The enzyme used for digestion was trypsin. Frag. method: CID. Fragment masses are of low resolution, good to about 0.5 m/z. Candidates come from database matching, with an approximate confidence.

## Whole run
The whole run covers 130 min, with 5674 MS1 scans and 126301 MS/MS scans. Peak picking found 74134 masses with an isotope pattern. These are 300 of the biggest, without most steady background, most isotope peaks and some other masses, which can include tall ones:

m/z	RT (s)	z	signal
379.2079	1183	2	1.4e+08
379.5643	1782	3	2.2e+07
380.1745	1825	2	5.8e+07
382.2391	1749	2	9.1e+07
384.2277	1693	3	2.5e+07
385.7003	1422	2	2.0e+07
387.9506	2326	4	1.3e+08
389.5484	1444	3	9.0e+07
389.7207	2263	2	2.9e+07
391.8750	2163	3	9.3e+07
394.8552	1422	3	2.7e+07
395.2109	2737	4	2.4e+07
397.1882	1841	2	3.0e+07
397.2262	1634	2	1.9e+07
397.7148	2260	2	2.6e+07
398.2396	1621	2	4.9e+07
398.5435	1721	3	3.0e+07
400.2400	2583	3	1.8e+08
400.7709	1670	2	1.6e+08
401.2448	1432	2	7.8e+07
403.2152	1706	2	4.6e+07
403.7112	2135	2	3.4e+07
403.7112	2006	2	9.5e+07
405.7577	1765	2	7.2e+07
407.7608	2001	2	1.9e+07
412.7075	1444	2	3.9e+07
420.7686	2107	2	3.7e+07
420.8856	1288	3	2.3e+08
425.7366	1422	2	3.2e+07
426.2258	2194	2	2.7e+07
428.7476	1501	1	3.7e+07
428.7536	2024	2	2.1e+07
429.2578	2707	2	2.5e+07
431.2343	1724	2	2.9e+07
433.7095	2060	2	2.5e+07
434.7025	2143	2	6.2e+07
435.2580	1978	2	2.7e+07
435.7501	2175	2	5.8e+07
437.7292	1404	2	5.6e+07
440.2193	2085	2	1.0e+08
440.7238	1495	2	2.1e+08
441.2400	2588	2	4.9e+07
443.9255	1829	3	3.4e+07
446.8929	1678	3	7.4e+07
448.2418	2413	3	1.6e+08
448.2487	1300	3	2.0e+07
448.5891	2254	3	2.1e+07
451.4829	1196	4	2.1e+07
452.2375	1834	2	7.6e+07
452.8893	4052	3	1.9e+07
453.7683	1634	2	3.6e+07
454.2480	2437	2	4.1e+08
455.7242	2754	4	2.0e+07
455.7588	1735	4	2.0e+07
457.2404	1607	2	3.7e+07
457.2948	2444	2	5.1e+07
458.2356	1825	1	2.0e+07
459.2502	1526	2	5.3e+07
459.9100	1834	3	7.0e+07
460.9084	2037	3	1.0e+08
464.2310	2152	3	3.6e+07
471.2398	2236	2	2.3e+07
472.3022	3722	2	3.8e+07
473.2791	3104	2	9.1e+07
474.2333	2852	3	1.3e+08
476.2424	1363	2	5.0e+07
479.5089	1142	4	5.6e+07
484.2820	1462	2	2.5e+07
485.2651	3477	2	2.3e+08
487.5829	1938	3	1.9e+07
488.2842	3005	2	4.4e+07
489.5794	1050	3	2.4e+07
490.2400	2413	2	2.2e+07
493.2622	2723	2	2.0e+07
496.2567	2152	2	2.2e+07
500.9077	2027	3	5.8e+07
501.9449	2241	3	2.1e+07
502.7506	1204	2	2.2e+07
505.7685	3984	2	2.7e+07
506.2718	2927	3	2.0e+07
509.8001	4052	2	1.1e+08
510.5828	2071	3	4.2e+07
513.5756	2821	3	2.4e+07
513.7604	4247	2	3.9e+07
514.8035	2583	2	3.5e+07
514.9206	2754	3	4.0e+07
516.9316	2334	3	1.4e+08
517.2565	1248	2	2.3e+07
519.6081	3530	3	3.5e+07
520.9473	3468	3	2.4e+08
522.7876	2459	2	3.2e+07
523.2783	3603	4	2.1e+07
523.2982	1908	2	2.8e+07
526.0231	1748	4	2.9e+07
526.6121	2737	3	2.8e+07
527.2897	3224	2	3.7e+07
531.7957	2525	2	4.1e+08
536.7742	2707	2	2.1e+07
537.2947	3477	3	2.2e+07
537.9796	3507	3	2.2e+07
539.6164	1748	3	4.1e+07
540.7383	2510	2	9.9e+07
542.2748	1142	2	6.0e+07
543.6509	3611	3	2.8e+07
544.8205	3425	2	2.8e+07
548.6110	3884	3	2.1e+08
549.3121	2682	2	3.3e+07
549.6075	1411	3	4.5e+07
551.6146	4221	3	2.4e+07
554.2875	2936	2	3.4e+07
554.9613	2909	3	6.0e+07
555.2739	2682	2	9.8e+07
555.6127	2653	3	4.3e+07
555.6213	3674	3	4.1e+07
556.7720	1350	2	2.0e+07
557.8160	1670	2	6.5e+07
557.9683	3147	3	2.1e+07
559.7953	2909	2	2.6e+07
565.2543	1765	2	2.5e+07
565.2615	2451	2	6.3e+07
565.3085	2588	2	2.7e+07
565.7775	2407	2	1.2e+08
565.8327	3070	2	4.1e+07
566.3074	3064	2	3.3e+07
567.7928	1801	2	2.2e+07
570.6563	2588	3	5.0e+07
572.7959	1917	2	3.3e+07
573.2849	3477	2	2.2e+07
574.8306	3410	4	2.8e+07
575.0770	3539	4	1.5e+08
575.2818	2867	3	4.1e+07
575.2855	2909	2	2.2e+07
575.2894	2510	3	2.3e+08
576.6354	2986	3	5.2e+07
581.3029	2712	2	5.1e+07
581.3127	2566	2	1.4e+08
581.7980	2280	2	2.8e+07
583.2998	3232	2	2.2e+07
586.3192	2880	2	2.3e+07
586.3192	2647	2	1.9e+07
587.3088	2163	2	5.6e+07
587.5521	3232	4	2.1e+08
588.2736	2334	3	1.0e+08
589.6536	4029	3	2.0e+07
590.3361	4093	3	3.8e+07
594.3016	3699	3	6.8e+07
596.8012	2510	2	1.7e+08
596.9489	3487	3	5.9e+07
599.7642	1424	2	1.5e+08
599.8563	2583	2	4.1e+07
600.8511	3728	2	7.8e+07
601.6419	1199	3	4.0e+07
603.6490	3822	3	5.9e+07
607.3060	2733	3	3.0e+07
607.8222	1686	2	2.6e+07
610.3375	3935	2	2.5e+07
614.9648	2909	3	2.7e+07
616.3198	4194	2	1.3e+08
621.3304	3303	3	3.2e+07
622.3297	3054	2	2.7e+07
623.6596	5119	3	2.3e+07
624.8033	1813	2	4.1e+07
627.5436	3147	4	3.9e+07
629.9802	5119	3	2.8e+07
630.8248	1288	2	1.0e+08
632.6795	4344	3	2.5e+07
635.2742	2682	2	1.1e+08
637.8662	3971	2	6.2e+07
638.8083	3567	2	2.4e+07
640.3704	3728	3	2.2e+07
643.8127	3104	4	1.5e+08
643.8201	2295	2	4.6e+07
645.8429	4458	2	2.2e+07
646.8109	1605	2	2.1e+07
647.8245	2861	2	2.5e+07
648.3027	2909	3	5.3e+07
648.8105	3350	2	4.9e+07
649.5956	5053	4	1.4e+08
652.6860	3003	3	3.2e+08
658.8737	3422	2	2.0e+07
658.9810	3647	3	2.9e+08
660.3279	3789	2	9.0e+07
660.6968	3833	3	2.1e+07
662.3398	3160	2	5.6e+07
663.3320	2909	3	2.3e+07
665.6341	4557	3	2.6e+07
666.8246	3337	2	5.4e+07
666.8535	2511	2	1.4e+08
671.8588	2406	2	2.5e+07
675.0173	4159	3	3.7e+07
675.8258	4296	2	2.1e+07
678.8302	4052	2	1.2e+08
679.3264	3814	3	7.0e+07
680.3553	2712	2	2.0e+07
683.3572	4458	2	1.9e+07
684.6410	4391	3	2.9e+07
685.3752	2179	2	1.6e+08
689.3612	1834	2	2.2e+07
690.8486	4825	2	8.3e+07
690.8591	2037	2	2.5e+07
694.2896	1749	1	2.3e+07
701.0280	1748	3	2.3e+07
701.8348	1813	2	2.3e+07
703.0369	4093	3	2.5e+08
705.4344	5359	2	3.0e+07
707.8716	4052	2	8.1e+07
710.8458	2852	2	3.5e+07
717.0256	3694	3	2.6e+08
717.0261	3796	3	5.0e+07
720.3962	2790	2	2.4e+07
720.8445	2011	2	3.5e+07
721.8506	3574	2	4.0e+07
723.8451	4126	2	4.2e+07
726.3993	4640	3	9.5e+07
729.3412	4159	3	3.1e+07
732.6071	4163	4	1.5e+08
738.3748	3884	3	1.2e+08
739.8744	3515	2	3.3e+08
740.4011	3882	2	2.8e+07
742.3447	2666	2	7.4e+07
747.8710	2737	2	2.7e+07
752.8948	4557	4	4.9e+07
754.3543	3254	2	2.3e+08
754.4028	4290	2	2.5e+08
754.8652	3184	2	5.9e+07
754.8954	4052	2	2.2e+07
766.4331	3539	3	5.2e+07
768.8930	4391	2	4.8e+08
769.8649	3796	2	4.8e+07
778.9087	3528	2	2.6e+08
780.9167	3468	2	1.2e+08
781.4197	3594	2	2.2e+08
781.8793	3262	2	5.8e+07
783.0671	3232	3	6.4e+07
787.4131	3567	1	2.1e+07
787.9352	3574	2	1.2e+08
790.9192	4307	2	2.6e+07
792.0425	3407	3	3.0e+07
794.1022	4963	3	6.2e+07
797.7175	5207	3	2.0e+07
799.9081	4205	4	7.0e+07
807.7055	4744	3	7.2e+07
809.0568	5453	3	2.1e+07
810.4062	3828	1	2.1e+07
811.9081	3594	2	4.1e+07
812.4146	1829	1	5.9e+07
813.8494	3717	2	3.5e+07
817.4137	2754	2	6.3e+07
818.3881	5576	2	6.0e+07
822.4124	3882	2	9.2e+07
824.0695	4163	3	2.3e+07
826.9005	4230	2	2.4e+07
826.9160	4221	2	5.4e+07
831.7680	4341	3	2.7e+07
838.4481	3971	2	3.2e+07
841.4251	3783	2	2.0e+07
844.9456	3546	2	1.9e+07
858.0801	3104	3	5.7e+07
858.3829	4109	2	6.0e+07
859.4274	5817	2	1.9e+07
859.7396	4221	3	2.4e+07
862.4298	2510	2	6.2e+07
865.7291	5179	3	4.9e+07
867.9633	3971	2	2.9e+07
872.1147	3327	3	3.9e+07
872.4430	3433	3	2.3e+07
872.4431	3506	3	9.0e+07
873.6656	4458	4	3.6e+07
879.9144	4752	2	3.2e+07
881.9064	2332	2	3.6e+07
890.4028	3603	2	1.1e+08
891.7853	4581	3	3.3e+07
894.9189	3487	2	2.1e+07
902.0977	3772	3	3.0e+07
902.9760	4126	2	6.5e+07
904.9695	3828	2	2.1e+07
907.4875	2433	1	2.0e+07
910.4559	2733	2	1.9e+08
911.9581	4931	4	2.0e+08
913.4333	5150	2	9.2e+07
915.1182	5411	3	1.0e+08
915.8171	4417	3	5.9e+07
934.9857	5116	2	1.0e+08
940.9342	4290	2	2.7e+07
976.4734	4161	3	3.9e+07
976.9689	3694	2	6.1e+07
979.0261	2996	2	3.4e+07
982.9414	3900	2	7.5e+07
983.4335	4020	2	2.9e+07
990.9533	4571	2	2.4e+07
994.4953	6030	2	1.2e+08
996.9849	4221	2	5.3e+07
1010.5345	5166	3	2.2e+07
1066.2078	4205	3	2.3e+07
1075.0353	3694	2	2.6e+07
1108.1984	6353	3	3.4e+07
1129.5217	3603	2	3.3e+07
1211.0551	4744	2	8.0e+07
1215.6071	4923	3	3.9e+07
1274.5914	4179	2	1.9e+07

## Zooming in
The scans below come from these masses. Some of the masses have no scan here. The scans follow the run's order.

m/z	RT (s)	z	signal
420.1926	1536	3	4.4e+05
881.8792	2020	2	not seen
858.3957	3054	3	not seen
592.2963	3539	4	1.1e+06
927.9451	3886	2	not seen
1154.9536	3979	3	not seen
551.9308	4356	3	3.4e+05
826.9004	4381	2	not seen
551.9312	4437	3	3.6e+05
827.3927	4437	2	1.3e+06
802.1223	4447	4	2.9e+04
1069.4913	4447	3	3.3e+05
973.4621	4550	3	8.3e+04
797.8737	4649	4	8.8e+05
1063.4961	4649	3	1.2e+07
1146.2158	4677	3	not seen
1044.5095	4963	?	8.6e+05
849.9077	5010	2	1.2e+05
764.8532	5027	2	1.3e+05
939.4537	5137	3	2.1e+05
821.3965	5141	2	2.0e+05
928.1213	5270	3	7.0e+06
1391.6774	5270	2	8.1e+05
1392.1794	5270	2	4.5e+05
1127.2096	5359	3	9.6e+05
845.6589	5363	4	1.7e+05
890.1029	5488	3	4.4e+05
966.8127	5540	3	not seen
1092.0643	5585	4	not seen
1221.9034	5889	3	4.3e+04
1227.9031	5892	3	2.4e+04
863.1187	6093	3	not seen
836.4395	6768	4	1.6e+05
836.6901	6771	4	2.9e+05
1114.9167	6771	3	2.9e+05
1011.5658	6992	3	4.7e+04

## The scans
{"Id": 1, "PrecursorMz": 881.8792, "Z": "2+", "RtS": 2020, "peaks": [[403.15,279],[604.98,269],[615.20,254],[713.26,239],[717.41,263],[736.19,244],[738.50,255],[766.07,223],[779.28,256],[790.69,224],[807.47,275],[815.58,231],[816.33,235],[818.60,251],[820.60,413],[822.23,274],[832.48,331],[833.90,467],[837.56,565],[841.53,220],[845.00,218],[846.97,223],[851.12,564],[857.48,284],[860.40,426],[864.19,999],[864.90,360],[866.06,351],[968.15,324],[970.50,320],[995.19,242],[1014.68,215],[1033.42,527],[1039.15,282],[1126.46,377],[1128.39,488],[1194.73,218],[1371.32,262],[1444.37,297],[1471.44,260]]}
Call: ADSAEYSAMTTGGQ(+0.98)SSAK
How sure: 0.70
Lower-ranked matches: something else (0.30)
Fragment assignments: 736.19 y8, 837.56 y9, 968.15 y10, 1039.15 y11, 1126.46 y12, 1128.39 b11, 1371.32 b14, 1471.44 y15-18

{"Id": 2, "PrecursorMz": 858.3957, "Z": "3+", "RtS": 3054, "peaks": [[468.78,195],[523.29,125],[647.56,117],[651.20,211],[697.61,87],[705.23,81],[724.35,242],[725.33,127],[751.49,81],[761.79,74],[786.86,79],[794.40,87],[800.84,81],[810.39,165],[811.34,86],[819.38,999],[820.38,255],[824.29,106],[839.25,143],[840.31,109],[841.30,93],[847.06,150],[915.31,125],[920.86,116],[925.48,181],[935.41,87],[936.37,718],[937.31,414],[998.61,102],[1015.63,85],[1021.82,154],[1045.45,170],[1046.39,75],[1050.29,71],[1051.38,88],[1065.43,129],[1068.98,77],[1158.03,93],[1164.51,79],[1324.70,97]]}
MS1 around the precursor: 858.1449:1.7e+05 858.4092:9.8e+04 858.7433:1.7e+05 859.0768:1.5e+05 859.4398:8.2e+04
Call: not identified

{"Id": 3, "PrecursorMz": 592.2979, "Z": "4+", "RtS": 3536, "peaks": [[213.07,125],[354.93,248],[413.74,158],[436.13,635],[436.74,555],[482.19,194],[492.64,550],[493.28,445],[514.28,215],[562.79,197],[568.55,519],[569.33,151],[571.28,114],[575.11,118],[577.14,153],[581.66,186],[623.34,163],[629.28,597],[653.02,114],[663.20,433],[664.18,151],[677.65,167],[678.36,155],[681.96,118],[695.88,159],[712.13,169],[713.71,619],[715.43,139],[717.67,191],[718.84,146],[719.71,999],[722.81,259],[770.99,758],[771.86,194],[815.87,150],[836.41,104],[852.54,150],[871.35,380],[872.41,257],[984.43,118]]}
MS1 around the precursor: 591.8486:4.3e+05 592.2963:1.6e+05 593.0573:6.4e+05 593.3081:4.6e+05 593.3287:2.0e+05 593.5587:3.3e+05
Call: RLETYYN(+0.98)ATEPVISFYDKR
How sure: 0.80
Lower-ranked matches: something else (0.20)
Fragment assignments: 413.74 b6(2+), 482.19 b4-18, 514.28 y8(2+) or y13(3+), 562.79 y9(2+), 623.34 y15(3+), 663.20 b5, 664.18 b5 M+1, 713.71 y12(2+), 719.71 b12(2+), 770.99 y13(2+), 852.54 y14(2+), 984.43 y16(2+) or a8

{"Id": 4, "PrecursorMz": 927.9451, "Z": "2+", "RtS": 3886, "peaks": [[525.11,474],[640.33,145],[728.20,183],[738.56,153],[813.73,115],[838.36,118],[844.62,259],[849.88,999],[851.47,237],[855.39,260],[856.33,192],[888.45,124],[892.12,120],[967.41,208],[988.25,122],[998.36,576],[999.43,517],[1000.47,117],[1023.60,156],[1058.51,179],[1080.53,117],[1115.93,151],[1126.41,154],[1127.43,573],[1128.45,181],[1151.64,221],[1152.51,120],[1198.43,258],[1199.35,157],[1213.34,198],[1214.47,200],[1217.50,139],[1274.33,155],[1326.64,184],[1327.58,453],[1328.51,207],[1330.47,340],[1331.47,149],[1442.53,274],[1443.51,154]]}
Call: VEALDEAC(+57.02)TDLLSYQK
How sure: 0.99
Fragment assignments: 525.11 y4, 728.20 b7, 813.73 y14(2+), 967.41 y8, 1127.43 y9, 1128.45 y9 M+1, 1198.43 y10, 1199.35 y10 M+1, 1217.50 b11, 1327.58 y11, 1328.51 y11 M+1, 1330.47 b12, 1331.47 b12 M+1, 1442.53 y12, 1443.51 y12 M+1

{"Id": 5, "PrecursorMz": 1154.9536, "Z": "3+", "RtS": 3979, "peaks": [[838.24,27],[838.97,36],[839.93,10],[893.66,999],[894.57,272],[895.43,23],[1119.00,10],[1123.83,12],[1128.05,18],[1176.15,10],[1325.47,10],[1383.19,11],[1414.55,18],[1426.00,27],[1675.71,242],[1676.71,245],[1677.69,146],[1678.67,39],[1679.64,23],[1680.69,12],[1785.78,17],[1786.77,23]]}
Call: LVHWC(+57.02)HGAPGVIHVLLQAYQVFKEEKYLK
How sure: 0.60
Lower-ranked matches: something else (0.40)
Fragment assignments: 838.97 b15(2+), 893.66 y14(2+), 1675.71 y28(2+), 1786.77 y14

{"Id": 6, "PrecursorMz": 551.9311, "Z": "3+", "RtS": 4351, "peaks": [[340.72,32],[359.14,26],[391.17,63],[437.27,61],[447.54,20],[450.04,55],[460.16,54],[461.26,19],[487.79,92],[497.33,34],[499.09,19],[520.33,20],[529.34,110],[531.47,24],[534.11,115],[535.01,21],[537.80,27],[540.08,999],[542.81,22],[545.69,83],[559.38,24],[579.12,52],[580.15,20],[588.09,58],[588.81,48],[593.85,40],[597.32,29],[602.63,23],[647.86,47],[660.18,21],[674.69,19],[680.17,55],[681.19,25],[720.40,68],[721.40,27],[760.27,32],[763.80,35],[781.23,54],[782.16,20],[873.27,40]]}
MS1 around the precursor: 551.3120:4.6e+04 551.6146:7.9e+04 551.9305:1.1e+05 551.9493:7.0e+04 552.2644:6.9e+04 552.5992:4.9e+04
Call: QFLEELLTTQ(+0.98)C(+57.02)DR
How sure: 0.98
Fragment assignments: 391.17 y6(2+), 437.27 b7(2+), 450.04 y3, 487.79 b8(2+), 529.34 b9-18(2+), 545.69 precursor-18(3+), 579.12 y4, 580.15 y4 M+1, 680.17 y5, 681.19 y5 M+1, 760.27 b6, 781.23 y6, 782.16 y6 M+1

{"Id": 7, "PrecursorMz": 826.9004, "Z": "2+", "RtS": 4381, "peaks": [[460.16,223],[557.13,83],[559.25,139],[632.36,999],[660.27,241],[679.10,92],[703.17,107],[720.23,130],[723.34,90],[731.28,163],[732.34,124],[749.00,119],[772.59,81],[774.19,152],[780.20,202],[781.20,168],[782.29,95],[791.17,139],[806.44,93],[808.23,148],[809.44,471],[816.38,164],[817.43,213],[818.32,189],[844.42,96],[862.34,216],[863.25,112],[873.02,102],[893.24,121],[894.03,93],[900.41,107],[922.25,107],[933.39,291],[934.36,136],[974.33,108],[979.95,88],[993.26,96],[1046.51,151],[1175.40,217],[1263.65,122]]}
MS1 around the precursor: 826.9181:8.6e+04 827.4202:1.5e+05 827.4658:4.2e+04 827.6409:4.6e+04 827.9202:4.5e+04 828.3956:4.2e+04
Call: QFLEELLTTQC(+57.02)DR
How sure: 0.90
Fragment assignments: 632.36 y10(2+), 679.10 y5, 780.20 y6, 893.24 y7, 974.33 b8

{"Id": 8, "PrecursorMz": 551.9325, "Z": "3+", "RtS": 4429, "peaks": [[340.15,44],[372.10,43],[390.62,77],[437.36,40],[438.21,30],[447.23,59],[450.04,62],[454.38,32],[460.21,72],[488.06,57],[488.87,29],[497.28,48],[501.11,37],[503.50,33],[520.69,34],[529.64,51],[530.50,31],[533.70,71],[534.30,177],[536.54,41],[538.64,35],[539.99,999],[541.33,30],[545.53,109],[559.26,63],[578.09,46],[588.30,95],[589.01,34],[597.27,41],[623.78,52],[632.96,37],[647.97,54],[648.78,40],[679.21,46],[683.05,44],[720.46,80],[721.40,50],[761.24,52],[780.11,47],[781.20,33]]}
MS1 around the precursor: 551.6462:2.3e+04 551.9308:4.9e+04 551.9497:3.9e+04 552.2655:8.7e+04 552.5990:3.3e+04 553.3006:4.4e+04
Call: Q(+0.98)FLEELLTTQC(+57.02)DR
How sure: 0.90
Fragment assignments: 450.04 y3, 578.09 y4, 679.21 y5, 761.24 b6, 780.11 y6

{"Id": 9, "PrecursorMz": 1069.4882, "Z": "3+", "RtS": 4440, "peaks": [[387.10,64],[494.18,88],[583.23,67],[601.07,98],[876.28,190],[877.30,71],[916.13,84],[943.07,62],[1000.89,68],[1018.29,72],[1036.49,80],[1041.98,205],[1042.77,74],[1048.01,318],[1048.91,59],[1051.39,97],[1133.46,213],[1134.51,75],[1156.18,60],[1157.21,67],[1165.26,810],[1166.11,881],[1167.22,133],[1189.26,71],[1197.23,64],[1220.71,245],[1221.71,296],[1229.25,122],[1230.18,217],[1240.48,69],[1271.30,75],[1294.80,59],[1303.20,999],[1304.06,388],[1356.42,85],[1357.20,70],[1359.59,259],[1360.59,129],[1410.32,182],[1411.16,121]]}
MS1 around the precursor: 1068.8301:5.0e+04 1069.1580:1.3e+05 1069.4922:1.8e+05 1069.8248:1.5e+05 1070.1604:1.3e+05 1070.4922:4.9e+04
Call: C(+57.02)PETLFQPSFIGMESAGIHETTYN(+0.98)SIM(+15.99)K via the M+1 peak
How sure: 0.80
Lower-ranked matches: C(+57.02)PETLFQ(+0.98)PSFIGMESAGIHETTYNSIM(+15.99)K via the M+1 peak (0.10)
Fragment assignments (first sequence): 387.10 b3, 494.18 y4, 583.23 b5-18, 601.07 b5, 876.28 b7, 877.30 b7 M+1, 1165.26 y21(2+), 1220.71 y22-18(2+), 1229.25 y22(2+), 1240.48 y10, 1303.20 y23(2+), 1356.42 b24(2+), 1359.59 y24(2+) or b12-18, 1410.32 y25(2+) or y12

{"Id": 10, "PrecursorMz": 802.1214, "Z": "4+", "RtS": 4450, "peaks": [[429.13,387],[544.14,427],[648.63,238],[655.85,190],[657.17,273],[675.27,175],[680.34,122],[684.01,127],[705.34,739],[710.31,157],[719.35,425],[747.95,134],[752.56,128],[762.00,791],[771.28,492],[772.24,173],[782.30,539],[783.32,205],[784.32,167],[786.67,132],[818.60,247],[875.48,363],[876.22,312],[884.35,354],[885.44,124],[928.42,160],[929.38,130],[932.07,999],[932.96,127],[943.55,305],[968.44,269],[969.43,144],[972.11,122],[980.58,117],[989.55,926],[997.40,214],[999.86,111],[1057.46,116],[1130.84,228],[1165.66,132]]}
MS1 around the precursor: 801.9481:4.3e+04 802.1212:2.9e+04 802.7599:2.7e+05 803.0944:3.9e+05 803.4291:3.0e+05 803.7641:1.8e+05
Call: C(+57.02)PETLFQPSFIGMESAGIHETTYNSIM(+15.99)K via the M+1 peak
How sure: 0.35
Lower-ranked matches: something else (0.65)
Fragment assignments: 705.34 y12(2+), 771.28 y6, 772.24 y6 M+1, 876.22 b7, 999.86 y18(2+)

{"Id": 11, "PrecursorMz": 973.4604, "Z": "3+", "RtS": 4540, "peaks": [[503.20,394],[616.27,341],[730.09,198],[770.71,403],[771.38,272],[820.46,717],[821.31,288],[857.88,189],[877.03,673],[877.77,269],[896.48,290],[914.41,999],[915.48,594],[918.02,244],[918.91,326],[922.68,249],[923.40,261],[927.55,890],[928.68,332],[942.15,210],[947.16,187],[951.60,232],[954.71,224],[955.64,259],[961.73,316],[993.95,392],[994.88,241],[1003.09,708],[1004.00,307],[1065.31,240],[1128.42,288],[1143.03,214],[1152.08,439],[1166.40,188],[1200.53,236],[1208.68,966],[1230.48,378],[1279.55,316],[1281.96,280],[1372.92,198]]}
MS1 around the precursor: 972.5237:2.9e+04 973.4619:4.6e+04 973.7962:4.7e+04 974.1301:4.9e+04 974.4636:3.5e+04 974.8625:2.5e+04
Call: AGHPFMWNEHLGYVLTC(+47.98)PSNLGTGLR
How sure: 0.40
Lower-ranked matches: something else (0.60)
Fragment assignments: 503.20 y5, 616.27 y6, 770.71 b13(2+), 820.46 b14(2+), 877.03 b15(2+), 877.77 b24(3+), 896.48 y9-18, 914.41 y9, 915.48 y9 M+1, 923.40 b8-18, 927.55 b16(2+), 993.95 b17-18(2+), 1003.09 b17(2+), 1065.31 y10, 1143.03 b20-18(2+), 1152.08 b20(2+), 1166.40 y11, 1208.68 b21(2+), 1279.55 y12, 1372.92 b25(2+)

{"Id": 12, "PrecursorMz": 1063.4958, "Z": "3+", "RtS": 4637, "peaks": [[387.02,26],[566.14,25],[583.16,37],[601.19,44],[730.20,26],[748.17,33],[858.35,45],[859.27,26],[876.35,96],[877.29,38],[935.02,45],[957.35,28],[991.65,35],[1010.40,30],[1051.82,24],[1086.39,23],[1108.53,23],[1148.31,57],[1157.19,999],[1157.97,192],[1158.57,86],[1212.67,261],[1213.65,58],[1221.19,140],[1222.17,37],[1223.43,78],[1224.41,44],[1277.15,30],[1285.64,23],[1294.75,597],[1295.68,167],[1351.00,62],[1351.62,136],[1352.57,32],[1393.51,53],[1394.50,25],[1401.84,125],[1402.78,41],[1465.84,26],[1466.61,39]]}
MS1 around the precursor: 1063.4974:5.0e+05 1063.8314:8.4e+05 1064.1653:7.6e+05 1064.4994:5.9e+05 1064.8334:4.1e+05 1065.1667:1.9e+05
Call: C(+57.02)PETLFQPSFIGMESAGIHETTYNSIMK
How sure: 0.90
Fragment assignments: 387.02 b3, 583.16 b5-18, 601.19 b5, 730.20 b6-18, 748.17 b6, 858.35 b7-18, 876.35 b7, 877.29 b7 M+1, 957.35 y8, 991.65 y18(2+), 1051.82 b19(2+), 1086.39 y9, 1108.53 y20(2+), 1157.19 y21(2+), 1221.19 y22(2+), 1223.43 y10, 1224.41 y10 M+1, 1285.64 y23-18(2+), 1294.75 y23(2+), 1351.62 y24(2+), 1393.51 y12, 1394.50 y12 M+1, 1401.84 y25(2+)

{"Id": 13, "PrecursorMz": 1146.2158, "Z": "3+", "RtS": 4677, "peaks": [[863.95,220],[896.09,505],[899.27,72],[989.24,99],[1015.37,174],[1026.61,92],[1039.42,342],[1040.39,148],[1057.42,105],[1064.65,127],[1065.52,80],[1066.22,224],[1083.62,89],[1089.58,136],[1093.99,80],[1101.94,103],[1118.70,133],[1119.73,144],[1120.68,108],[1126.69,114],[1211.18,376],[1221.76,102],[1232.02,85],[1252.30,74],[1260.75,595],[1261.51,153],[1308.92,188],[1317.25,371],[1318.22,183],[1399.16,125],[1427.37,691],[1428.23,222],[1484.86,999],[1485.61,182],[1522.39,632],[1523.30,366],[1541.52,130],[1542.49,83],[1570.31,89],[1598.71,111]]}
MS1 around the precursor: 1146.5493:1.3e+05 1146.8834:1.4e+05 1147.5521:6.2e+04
Call: IGAGGIDGYLVEYC(+57.02)LEGSEEWVPANKEPVER
How sure: 0.90
Fragment assignments: 863.95 y15(2+), 899.27 b10-18, 1039.42 y9, 1040.39 y9 M+1, 1057.42 b20(2+), 1066.22 y28(3+), 1089.58 y29(3+), 1211.18 y20(2+), 1260.75 y21(2+), 1317.25 y22(2+), 1399.16 y23(2+), 1427.37 y24(2+), 1484.86 y25(2+), 1541.52 y26(2+), 1598.71 y28(2+)

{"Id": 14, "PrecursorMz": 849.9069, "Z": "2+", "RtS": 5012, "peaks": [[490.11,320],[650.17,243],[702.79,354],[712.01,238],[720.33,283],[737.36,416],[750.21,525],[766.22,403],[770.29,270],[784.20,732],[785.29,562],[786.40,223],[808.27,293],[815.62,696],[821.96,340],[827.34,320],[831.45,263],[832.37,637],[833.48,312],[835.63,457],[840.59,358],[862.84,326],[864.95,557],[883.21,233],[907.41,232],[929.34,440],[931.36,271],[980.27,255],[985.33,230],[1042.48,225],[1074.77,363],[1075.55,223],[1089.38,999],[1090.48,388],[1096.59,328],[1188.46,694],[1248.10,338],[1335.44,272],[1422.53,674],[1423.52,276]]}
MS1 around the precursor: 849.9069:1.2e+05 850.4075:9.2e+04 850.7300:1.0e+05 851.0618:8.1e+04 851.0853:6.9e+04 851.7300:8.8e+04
Call: LYSFVC(+57.02)YYLDDLK
How sure: 0.99
Fragment assignments: 490.11 y4, 712.01 y11(2+), 766.22 y6, 770.29 b6, 840.59 precursor-18(2+), 929.34 y7, 1089.38 y8, 1090.48 y8 M+1, 1188.46 y9, 1335.44 y10, 1422.53 y11, 1423.52 y11 M+1

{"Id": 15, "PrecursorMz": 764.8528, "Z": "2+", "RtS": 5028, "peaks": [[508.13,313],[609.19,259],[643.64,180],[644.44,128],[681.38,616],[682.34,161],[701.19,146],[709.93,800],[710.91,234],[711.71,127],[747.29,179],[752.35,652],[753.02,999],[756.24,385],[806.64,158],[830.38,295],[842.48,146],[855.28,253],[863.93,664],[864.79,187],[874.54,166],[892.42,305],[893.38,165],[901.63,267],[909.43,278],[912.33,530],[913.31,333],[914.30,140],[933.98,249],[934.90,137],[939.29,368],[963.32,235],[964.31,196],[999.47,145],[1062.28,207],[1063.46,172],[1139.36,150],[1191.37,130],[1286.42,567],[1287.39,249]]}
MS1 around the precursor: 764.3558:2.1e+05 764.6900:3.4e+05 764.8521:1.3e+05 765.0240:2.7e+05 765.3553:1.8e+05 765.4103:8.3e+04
Call: IEFDDFEECLLR
How sure: 0.45
Lower-ranked matches: something else (0.55)
Fragment assignments: 756.24 precursor-18(2+), 909.43 y7, 1139.36 y9, 1286.42 y10, 1287.39 y10 M+1

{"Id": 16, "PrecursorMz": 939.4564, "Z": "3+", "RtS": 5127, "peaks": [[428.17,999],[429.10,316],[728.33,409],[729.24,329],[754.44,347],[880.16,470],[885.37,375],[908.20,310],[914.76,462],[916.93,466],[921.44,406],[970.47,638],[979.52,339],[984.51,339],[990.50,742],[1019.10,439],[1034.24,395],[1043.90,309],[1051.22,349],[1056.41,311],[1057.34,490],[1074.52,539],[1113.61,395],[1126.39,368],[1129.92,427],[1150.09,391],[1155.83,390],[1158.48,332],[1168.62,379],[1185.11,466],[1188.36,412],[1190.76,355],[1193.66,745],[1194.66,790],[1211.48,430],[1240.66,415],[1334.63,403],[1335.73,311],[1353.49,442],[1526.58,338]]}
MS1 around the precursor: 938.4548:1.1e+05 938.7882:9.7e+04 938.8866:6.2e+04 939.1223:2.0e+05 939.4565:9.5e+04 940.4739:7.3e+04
Call: ATTRC(+57.02)LEGTAPPAMAQSDAEALAGALDK
How sure: 0.90
Fragment assignments: 990.50 b9, 1057.34 y22(2+), 1158.48 b11

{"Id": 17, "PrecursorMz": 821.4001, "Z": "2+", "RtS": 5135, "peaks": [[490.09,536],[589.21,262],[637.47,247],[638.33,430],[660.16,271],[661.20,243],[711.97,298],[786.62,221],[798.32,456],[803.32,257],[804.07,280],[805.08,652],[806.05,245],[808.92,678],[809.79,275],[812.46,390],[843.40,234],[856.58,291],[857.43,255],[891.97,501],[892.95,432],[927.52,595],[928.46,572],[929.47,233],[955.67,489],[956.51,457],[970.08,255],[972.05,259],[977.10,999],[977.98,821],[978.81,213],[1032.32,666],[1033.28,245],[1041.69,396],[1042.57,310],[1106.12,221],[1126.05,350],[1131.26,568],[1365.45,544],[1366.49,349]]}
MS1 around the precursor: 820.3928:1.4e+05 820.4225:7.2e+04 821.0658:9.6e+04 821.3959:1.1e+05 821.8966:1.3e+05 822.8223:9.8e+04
Compared with scan 14, the neutral mass is about 57.01 Da lighter. Recurring here: scan 14's y4. Moved by the same mass: that scan's y8 to 1032.32, y9 to 1131.26, y11 to 1365.45.
Call: LYSFVCYYLDDLK
How sure: 0.65
Lower-ranked matches: something else (0.35)
Fragment assignments: 490.09 y4, 812.46 precursor-18(2+), 1032.32 y8, 1033.28 y8 M+1, 1131.26 y9, 1365.45 y11, 1366.49 y11 M+1

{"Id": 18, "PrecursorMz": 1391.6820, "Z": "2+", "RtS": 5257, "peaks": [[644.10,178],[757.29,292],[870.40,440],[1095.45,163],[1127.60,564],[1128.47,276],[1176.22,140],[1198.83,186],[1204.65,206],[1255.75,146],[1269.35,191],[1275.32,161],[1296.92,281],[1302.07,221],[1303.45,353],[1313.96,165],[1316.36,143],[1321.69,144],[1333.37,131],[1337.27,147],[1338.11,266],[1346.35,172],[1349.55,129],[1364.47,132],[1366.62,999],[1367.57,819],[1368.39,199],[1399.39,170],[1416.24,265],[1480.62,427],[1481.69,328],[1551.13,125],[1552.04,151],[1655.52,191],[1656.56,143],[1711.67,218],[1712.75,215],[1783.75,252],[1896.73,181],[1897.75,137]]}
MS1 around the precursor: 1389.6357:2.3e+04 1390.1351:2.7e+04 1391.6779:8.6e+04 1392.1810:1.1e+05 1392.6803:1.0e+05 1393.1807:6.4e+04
Call: DC(+57.02)VGPEVENAC(+57.02)ANPAAGTVILLENLR
How sure: 0.99
Fragment assignments: 644.10 y5, 757.29 y6 or b7, 870.40 y7, 1127.60 y10, 1128.47 y10 M+1, 1176.22 y22(2+), 1204.65 y23(2+), 1269.35 y12, 1349.55 y13-17, 1366.62 y13, 1367.57 y13 M+1, 1399.39 b13-17, 1416.24 b13, 1480.62 y14, 1481.69 y14 M+1, 1655.52 b16, 1656.56 b16 M+1, 1711.67 y16, 1712.75 y16 M+1, 1896.73 y18, 1897.75 y18 M+1

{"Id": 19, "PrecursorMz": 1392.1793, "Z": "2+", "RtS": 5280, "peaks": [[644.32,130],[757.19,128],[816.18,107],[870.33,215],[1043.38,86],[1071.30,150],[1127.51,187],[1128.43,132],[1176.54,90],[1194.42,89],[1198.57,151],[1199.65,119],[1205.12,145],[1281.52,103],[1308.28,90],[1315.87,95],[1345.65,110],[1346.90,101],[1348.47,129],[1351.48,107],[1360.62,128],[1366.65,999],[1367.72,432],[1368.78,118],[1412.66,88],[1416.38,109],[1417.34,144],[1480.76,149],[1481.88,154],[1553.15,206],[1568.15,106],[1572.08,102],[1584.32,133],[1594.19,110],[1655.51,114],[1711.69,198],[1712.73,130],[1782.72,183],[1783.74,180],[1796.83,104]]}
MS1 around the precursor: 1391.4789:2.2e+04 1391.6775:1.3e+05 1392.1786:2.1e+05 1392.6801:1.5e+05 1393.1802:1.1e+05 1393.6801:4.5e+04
Call: DC(+57.02)VGPEVENAC(+57.02)ANPAAGTVILLENLR via the M+1 peak
How sure: 0.65
Lower-ranked matches: DC(+57.02)VGPEVENAC(+57.02)AN(+0.98)PAAGTVILLENLR (0.15); something else (0.20)
Fragment assignments (first sequence): 644.32 y5, 757.19 b7 or y6, 870.33 y7, 1043.38 a10, 1071.30 b10, 1127.51 y10, 1128.43 y10 M+1, 1198.57 y11, 1199.65 y11 M+1, 1366.65 y13, 1367.72 y13 M+1, 1416.38 b13, 1480.76 y14, 1481.88 y14 M+1, 1584.32 b15, 1655.51 b16, 1711.69 y16, 1712.73 y16 M+1, 1782.72 y17, 1783.74 y17 M+1

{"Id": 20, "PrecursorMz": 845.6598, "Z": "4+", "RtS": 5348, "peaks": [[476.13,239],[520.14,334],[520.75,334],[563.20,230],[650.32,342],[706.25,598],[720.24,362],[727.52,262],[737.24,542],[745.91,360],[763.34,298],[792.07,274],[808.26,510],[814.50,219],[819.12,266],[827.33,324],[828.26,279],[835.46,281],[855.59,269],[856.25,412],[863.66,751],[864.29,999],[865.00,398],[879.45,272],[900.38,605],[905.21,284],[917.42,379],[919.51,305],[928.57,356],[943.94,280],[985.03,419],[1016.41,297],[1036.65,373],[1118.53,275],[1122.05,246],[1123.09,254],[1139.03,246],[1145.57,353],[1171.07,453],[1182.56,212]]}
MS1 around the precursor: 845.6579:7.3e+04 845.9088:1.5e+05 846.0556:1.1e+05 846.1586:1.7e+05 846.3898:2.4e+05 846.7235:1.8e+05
Call: IGAGGIDGYLVEYCLEGSEEWVPANKEPVER
How sure: 0.90
Fragment assignments: 727.52 y12(2+), 745.91 y19(3+), 763.34 b15(2+), 792.07 y13(2+), 827.33 b16(2+), 835.46 y14(2+), 856.25 b17(2+), 864.29 y15(2+), 917.42 b10, 928.57 y16(2+), 985.03 y17(2+), 1016.41 b11, 1036.65 y18(2+), 1145.57 b12, 1171.07 b22(2+), 1182.56 y20(2+)

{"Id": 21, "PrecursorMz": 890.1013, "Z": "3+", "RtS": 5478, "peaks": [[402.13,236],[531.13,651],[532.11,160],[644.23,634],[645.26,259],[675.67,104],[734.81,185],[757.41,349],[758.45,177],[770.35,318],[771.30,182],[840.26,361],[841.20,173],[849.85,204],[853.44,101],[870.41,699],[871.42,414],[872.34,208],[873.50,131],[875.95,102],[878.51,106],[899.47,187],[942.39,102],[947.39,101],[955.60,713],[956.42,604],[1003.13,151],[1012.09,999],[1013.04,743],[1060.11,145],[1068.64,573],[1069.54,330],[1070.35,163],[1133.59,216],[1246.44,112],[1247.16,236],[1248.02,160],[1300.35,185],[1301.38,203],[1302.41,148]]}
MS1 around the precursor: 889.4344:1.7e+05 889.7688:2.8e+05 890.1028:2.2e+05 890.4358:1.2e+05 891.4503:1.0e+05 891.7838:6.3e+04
Call: DCVGPEVENACANPAAGTVILLENLR
How sure: 0.90
Fragment assignments: 402.13 y3, 531.13 y4, 532.11 y4 M+1, 644.23 y5, 645.26 y5 M+1, 757.41 y6, 758.45 y6 M+1, 853.44 y7-17, 870.41 y7, 871.42 y7 M+1, 947.39 b20-18(2+)

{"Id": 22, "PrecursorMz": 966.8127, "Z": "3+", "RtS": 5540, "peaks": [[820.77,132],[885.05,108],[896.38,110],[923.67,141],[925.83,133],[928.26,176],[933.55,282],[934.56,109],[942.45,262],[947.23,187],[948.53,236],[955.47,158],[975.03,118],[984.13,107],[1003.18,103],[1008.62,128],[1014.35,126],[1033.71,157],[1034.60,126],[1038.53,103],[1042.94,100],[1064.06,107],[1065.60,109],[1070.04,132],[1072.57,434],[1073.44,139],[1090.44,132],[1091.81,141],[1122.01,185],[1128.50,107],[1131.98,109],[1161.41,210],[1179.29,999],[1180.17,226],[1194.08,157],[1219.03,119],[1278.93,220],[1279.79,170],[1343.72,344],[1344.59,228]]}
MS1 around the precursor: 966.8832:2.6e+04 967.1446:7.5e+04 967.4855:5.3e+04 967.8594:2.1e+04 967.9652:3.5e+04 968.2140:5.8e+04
Call: VLESINVQMDENTLHEILCEVDLNK
How sure: 0.90
Fragment assignments: 933.55 y8, 934.56 y8 M+1, 1008.62 y17(2+), 1072.57 y18(2+), 1091.81 b19(2+), 1122.01 y19(2+), 1179.29 y20(2+), 1343.72 y23(2+)

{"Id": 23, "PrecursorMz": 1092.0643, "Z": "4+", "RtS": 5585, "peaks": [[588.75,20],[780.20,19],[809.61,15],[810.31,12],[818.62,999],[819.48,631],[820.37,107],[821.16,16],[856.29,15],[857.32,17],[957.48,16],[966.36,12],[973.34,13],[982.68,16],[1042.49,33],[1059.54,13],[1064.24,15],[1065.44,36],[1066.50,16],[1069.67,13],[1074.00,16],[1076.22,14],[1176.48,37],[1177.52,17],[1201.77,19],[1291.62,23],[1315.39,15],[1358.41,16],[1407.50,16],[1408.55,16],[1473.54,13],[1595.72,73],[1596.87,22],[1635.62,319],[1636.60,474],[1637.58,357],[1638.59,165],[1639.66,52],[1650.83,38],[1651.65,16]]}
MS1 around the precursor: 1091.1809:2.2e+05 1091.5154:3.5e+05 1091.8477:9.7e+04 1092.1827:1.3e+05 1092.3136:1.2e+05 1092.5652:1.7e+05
Call: HQQQSMLLVPMDSPGITVIRPLSVFGLEDPPGGFAEVQFK
How sure: 0.90
Fragment assignments: 1065.44 b9, 1066.50 b9 M+1, 1176.48 y11, 1177.52 y11 M+1, 1291.62 y12, 1595.72 b29(2+), 1650.83 y31(2+)

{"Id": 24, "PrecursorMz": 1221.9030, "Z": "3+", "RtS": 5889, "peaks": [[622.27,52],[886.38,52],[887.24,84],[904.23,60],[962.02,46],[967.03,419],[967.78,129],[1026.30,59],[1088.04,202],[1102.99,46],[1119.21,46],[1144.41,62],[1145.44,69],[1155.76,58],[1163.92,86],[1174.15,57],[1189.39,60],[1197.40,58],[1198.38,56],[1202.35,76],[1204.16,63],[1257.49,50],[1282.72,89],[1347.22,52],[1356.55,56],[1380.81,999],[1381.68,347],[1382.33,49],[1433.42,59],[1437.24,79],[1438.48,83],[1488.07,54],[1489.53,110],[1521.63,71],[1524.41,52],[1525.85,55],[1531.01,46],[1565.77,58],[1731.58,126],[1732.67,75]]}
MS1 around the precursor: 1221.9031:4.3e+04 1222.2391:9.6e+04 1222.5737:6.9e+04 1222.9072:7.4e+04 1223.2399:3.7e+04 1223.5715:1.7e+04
Call: SMIDNETLPVEFLGGQPLC(+57.02)MNQYYQILSSC(+57.02)R
How sure: 0.90
Fragment assignments: 622.27 y5, 887.24 b8-17, 904.23 b8, 967.03 y15(2+), 1026.30 y8, 1088.04 y18(2+), 1144.41 y19(2+), 1189.39 y9, 1282.72 y21(2+), 1380.81 y23(2+), 1437.24 y24(2+), 1488.07 y25(2+), 1489.53 b13, 1521.63 b26(2+), 1731.58 b16, 1732.67 b16 M+1

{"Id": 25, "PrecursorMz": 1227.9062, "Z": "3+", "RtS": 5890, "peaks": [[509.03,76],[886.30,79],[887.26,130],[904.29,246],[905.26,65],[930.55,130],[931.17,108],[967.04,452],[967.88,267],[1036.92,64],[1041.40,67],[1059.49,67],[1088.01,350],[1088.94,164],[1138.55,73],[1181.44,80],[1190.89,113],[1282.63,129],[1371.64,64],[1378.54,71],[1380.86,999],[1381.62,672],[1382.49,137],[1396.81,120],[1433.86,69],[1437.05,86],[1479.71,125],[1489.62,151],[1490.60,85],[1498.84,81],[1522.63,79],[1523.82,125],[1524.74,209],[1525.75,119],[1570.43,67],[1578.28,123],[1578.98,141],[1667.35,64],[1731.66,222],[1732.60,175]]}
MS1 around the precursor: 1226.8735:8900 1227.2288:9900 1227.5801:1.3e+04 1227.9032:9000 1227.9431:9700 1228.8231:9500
Call: SM(+15.99)IDNETLPVEFLGGQPLC(+57.02)MNQYYQILSSC(+57.02)R via the M+2 peak
How sure: 0.40
Lower-ranked matches: SMIDNETLP(+15.99)VEFLGGQPLC(+57.02)MNQYYQILSSC(+57.02)R via the M+2 peak (0.10); SM(+15.99)IDN(+0.98)ETLPVEFLGGQPLC(+57.02)MNQYYQILSSC(+57.02)R via the M+1 peak (0.05); something else (0.45)
Fragment assignments (first sequence): 509.03 y4, 967.04 y15(2+), 1088.01 y18(2+), 1282.63 y21(2+), 1371.64 y23-18(2+), 1380.86 y23(2+), 1437.05 y24(2+)

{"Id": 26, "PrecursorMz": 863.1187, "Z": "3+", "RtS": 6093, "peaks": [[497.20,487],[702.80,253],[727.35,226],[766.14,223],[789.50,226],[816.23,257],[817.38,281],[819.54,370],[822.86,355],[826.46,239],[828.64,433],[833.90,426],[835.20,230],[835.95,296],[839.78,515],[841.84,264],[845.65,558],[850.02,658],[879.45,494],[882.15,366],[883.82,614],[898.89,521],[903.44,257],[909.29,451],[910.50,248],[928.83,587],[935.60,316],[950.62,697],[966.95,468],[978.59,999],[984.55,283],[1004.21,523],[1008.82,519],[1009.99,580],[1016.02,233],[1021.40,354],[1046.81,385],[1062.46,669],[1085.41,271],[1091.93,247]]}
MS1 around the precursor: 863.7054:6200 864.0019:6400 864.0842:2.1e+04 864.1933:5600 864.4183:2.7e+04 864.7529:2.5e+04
Call: not identified

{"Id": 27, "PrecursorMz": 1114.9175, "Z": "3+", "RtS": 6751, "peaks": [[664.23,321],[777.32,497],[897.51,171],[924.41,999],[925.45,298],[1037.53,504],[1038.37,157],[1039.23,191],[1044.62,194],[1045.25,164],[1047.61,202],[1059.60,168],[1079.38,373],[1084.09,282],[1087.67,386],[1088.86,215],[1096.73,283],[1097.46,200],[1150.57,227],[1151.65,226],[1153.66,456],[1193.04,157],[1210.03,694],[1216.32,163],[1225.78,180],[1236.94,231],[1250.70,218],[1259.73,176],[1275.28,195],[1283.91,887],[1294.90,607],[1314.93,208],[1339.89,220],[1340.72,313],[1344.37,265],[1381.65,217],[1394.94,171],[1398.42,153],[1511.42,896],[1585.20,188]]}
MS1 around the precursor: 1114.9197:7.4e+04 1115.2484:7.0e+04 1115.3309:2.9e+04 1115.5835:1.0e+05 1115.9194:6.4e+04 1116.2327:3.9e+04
Call: VALTGLTVAEYFRDQEGQDVLLFIDNIFR
How sure: 0.90
Fragment assignments: 664.23 y5, 777.32 y6, 897.51 b16(2+), 924.41 y7, 925.45 y7 M+1, 1037.53 y8, 1038.37 y8 M+1, 1047.61 b19(2+), 1097.46 b20(2+), 1150.57 y9, 1153.66 b21(2+), 1210.03 b22(2+), 1283.91 b23(2+), 1294.90 y21(2+), 1344.37 y22(2+), 1394.94 y23(2+), 1511.42 b27(2+), 1585.20 b28(2+)

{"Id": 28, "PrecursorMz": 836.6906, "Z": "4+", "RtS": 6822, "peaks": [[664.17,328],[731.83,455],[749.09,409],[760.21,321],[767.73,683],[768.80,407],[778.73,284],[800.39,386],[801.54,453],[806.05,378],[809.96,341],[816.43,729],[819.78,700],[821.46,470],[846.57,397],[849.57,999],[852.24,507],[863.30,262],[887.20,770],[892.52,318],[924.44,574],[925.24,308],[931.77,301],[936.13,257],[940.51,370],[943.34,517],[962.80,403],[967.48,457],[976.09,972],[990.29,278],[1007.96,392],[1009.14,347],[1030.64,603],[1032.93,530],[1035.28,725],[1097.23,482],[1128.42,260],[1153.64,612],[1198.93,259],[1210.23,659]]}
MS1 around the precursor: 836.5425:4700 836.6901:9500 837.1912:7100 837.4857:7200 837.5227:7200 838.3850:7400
Call: none found

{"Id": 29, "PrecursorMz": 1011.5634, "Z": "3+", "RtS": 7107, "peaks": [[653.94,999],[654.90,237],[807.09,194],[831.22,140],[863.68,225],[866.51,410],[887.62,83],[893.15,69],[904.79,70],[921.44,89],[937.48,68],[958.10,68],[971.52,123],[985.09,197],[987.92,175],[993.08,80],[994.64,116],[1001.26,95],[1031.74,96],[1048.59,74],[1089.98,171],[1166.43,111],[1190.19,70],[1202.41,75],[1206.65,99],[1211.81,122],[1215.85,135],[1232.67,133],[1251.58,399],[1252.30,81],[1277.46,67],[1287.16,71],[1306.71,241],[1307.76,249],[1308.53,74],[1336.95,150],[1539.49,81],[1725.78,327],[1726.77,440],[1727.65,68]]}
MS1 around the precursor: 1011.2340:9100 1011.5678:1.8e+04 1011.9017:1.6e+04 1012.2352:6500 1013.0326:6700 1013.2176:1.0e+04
Call: IVAVIGAVVDVQFDEGLPPILNALEVQ(+0.98)GR
How sure: 0.25
Lower-ranked matches: IVAVIGAVVDVQFDEGLPPILN(+0.98)ALEVQGR (0.15); IVAVIGAVVDVQFDEGLPPILNALEVQGR via the M+1 peak (0.15); something else (0.45)
Fragment assignments (first sequence): 807.09 b16(2+), 863.68 b17(2+), 887.62 y8, 937.48 b10, 1048.59 y19(2+), 1166.43 b23(2+), 1287.16 b25(2+), 1307.76 y12, 1336.95 b26(2+), 1725.78 b17

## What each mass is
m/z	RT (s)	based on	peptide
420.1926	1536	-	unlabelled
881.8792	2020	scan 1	ADSAEYSAMTTGGQ(+0.98)SSAK (uncertain)
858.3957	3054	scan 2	unlabelled
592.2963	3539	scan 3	RLETYYN(+0.98)ATEPVISFYDKR (uncertain)
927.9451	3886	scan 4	VEALDEAC(+57.02)TDLLSYQK
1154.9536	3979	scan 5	LVHWC(+57.02)HGAPGVIHVLLQAYQVFKEEKYLK (uncertain)
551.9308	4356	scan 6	QFLEELLTTQ(+0.98)C(+57.02)DR
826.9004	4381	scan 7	QFLEELLTTQC(+57.02)DR
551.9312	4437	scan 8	Q(+0.98)FLEELLTTQC(+57.02)DR
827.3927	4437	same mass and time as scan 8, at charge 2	Q(+0.98)FLEELLTTQC(+57.02)DR
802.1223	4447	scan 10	C(+57.02)PETLFQPSFIGMESAGIHETTYNSIM(+15.99)K via the M+1 peak (only a guess)
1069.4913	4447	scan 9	C(+57.02)PETLFQPSFIGMESAGIHETTYN(+0.98)SIM(+15.99)K via the M+1 peak (uncertain)
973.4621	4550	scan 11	AGHPFMWNEHLGYVLTC(+47.98)PSNLGTGLR (only a guess)
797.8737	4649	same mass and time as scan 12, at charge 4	C(+57.02)PETLFQPSFIGMESAGIHETTYNSIMK
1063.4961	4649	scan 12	C(+57.02)PETLFQPSFIGMESAGIHETTYNSIMK
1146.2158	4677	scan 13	IGAGGIDGYLVEYC(+57.02)LEGSEEWVPANKEPVER
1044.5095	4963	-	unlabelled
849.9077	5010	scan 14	LYSFVC(+57.02)YYLDDLK
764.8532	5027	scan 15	IEFDDFEECLLR (only a guess)
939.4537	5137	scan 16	ATTRC(+57.02)LEGTAPPAMAQSDAEALAGALDK
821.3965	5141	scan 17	LYSFVCYYLDDLK (uncertain)
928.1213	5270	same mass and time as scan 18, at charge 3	DC(+57.02)VGPEVENAC(+57.02)ANPAAGTVILLENLR
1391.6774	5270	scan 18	DC(+57.02)VGPEVENAC(+57.02)ANPAAGTVILLENLR
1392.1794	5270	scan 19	DC(+57.02)VGPEVENAC(+57.02)ANPAAGTVILLENLR via the M+1 peak (uncertain)
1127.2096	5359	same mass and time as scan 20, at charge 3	IGAGGIDGYLVEYCLEGSEEWVPANKEPVER
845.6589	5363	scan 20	IGAGGIDGYLVEYCLEGSEEWVPANKEPVER
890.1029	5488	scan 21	DCVGPEVENACANPAAGTVILLENLR
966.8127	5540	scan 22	VLESINVQMDENTLHEILCEVDLNK
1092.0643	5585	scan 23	HQQQSMLLVPMDSPGITVIRPLSVFGLEDPPGGFAEVQFK
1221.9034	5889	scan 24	SMIDNETLPVEFLGGQPLC(+57.02)MNQYYQILSSC(+57.02)R
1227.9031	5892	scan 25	SM(+15.99)IDNETLPVEFLGGQPLC(+57.02)MNQYYQILSSC(+57.02)R via the M+2 peak (only a guess)
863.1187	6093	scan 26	unlabelled
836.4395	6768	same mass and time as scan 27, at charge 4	VALTGLTVAEYFRDQEGQDVLLFIDNIFR
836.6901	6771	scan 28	unlabelled
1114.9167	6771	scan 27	VALTGLTVAEYFRDQEGQDVLLFIDNIFR
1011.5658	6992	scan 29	IVAVIGAVVDVQFDEGLPPILNALEVQ(+0.98)GR (only a guess)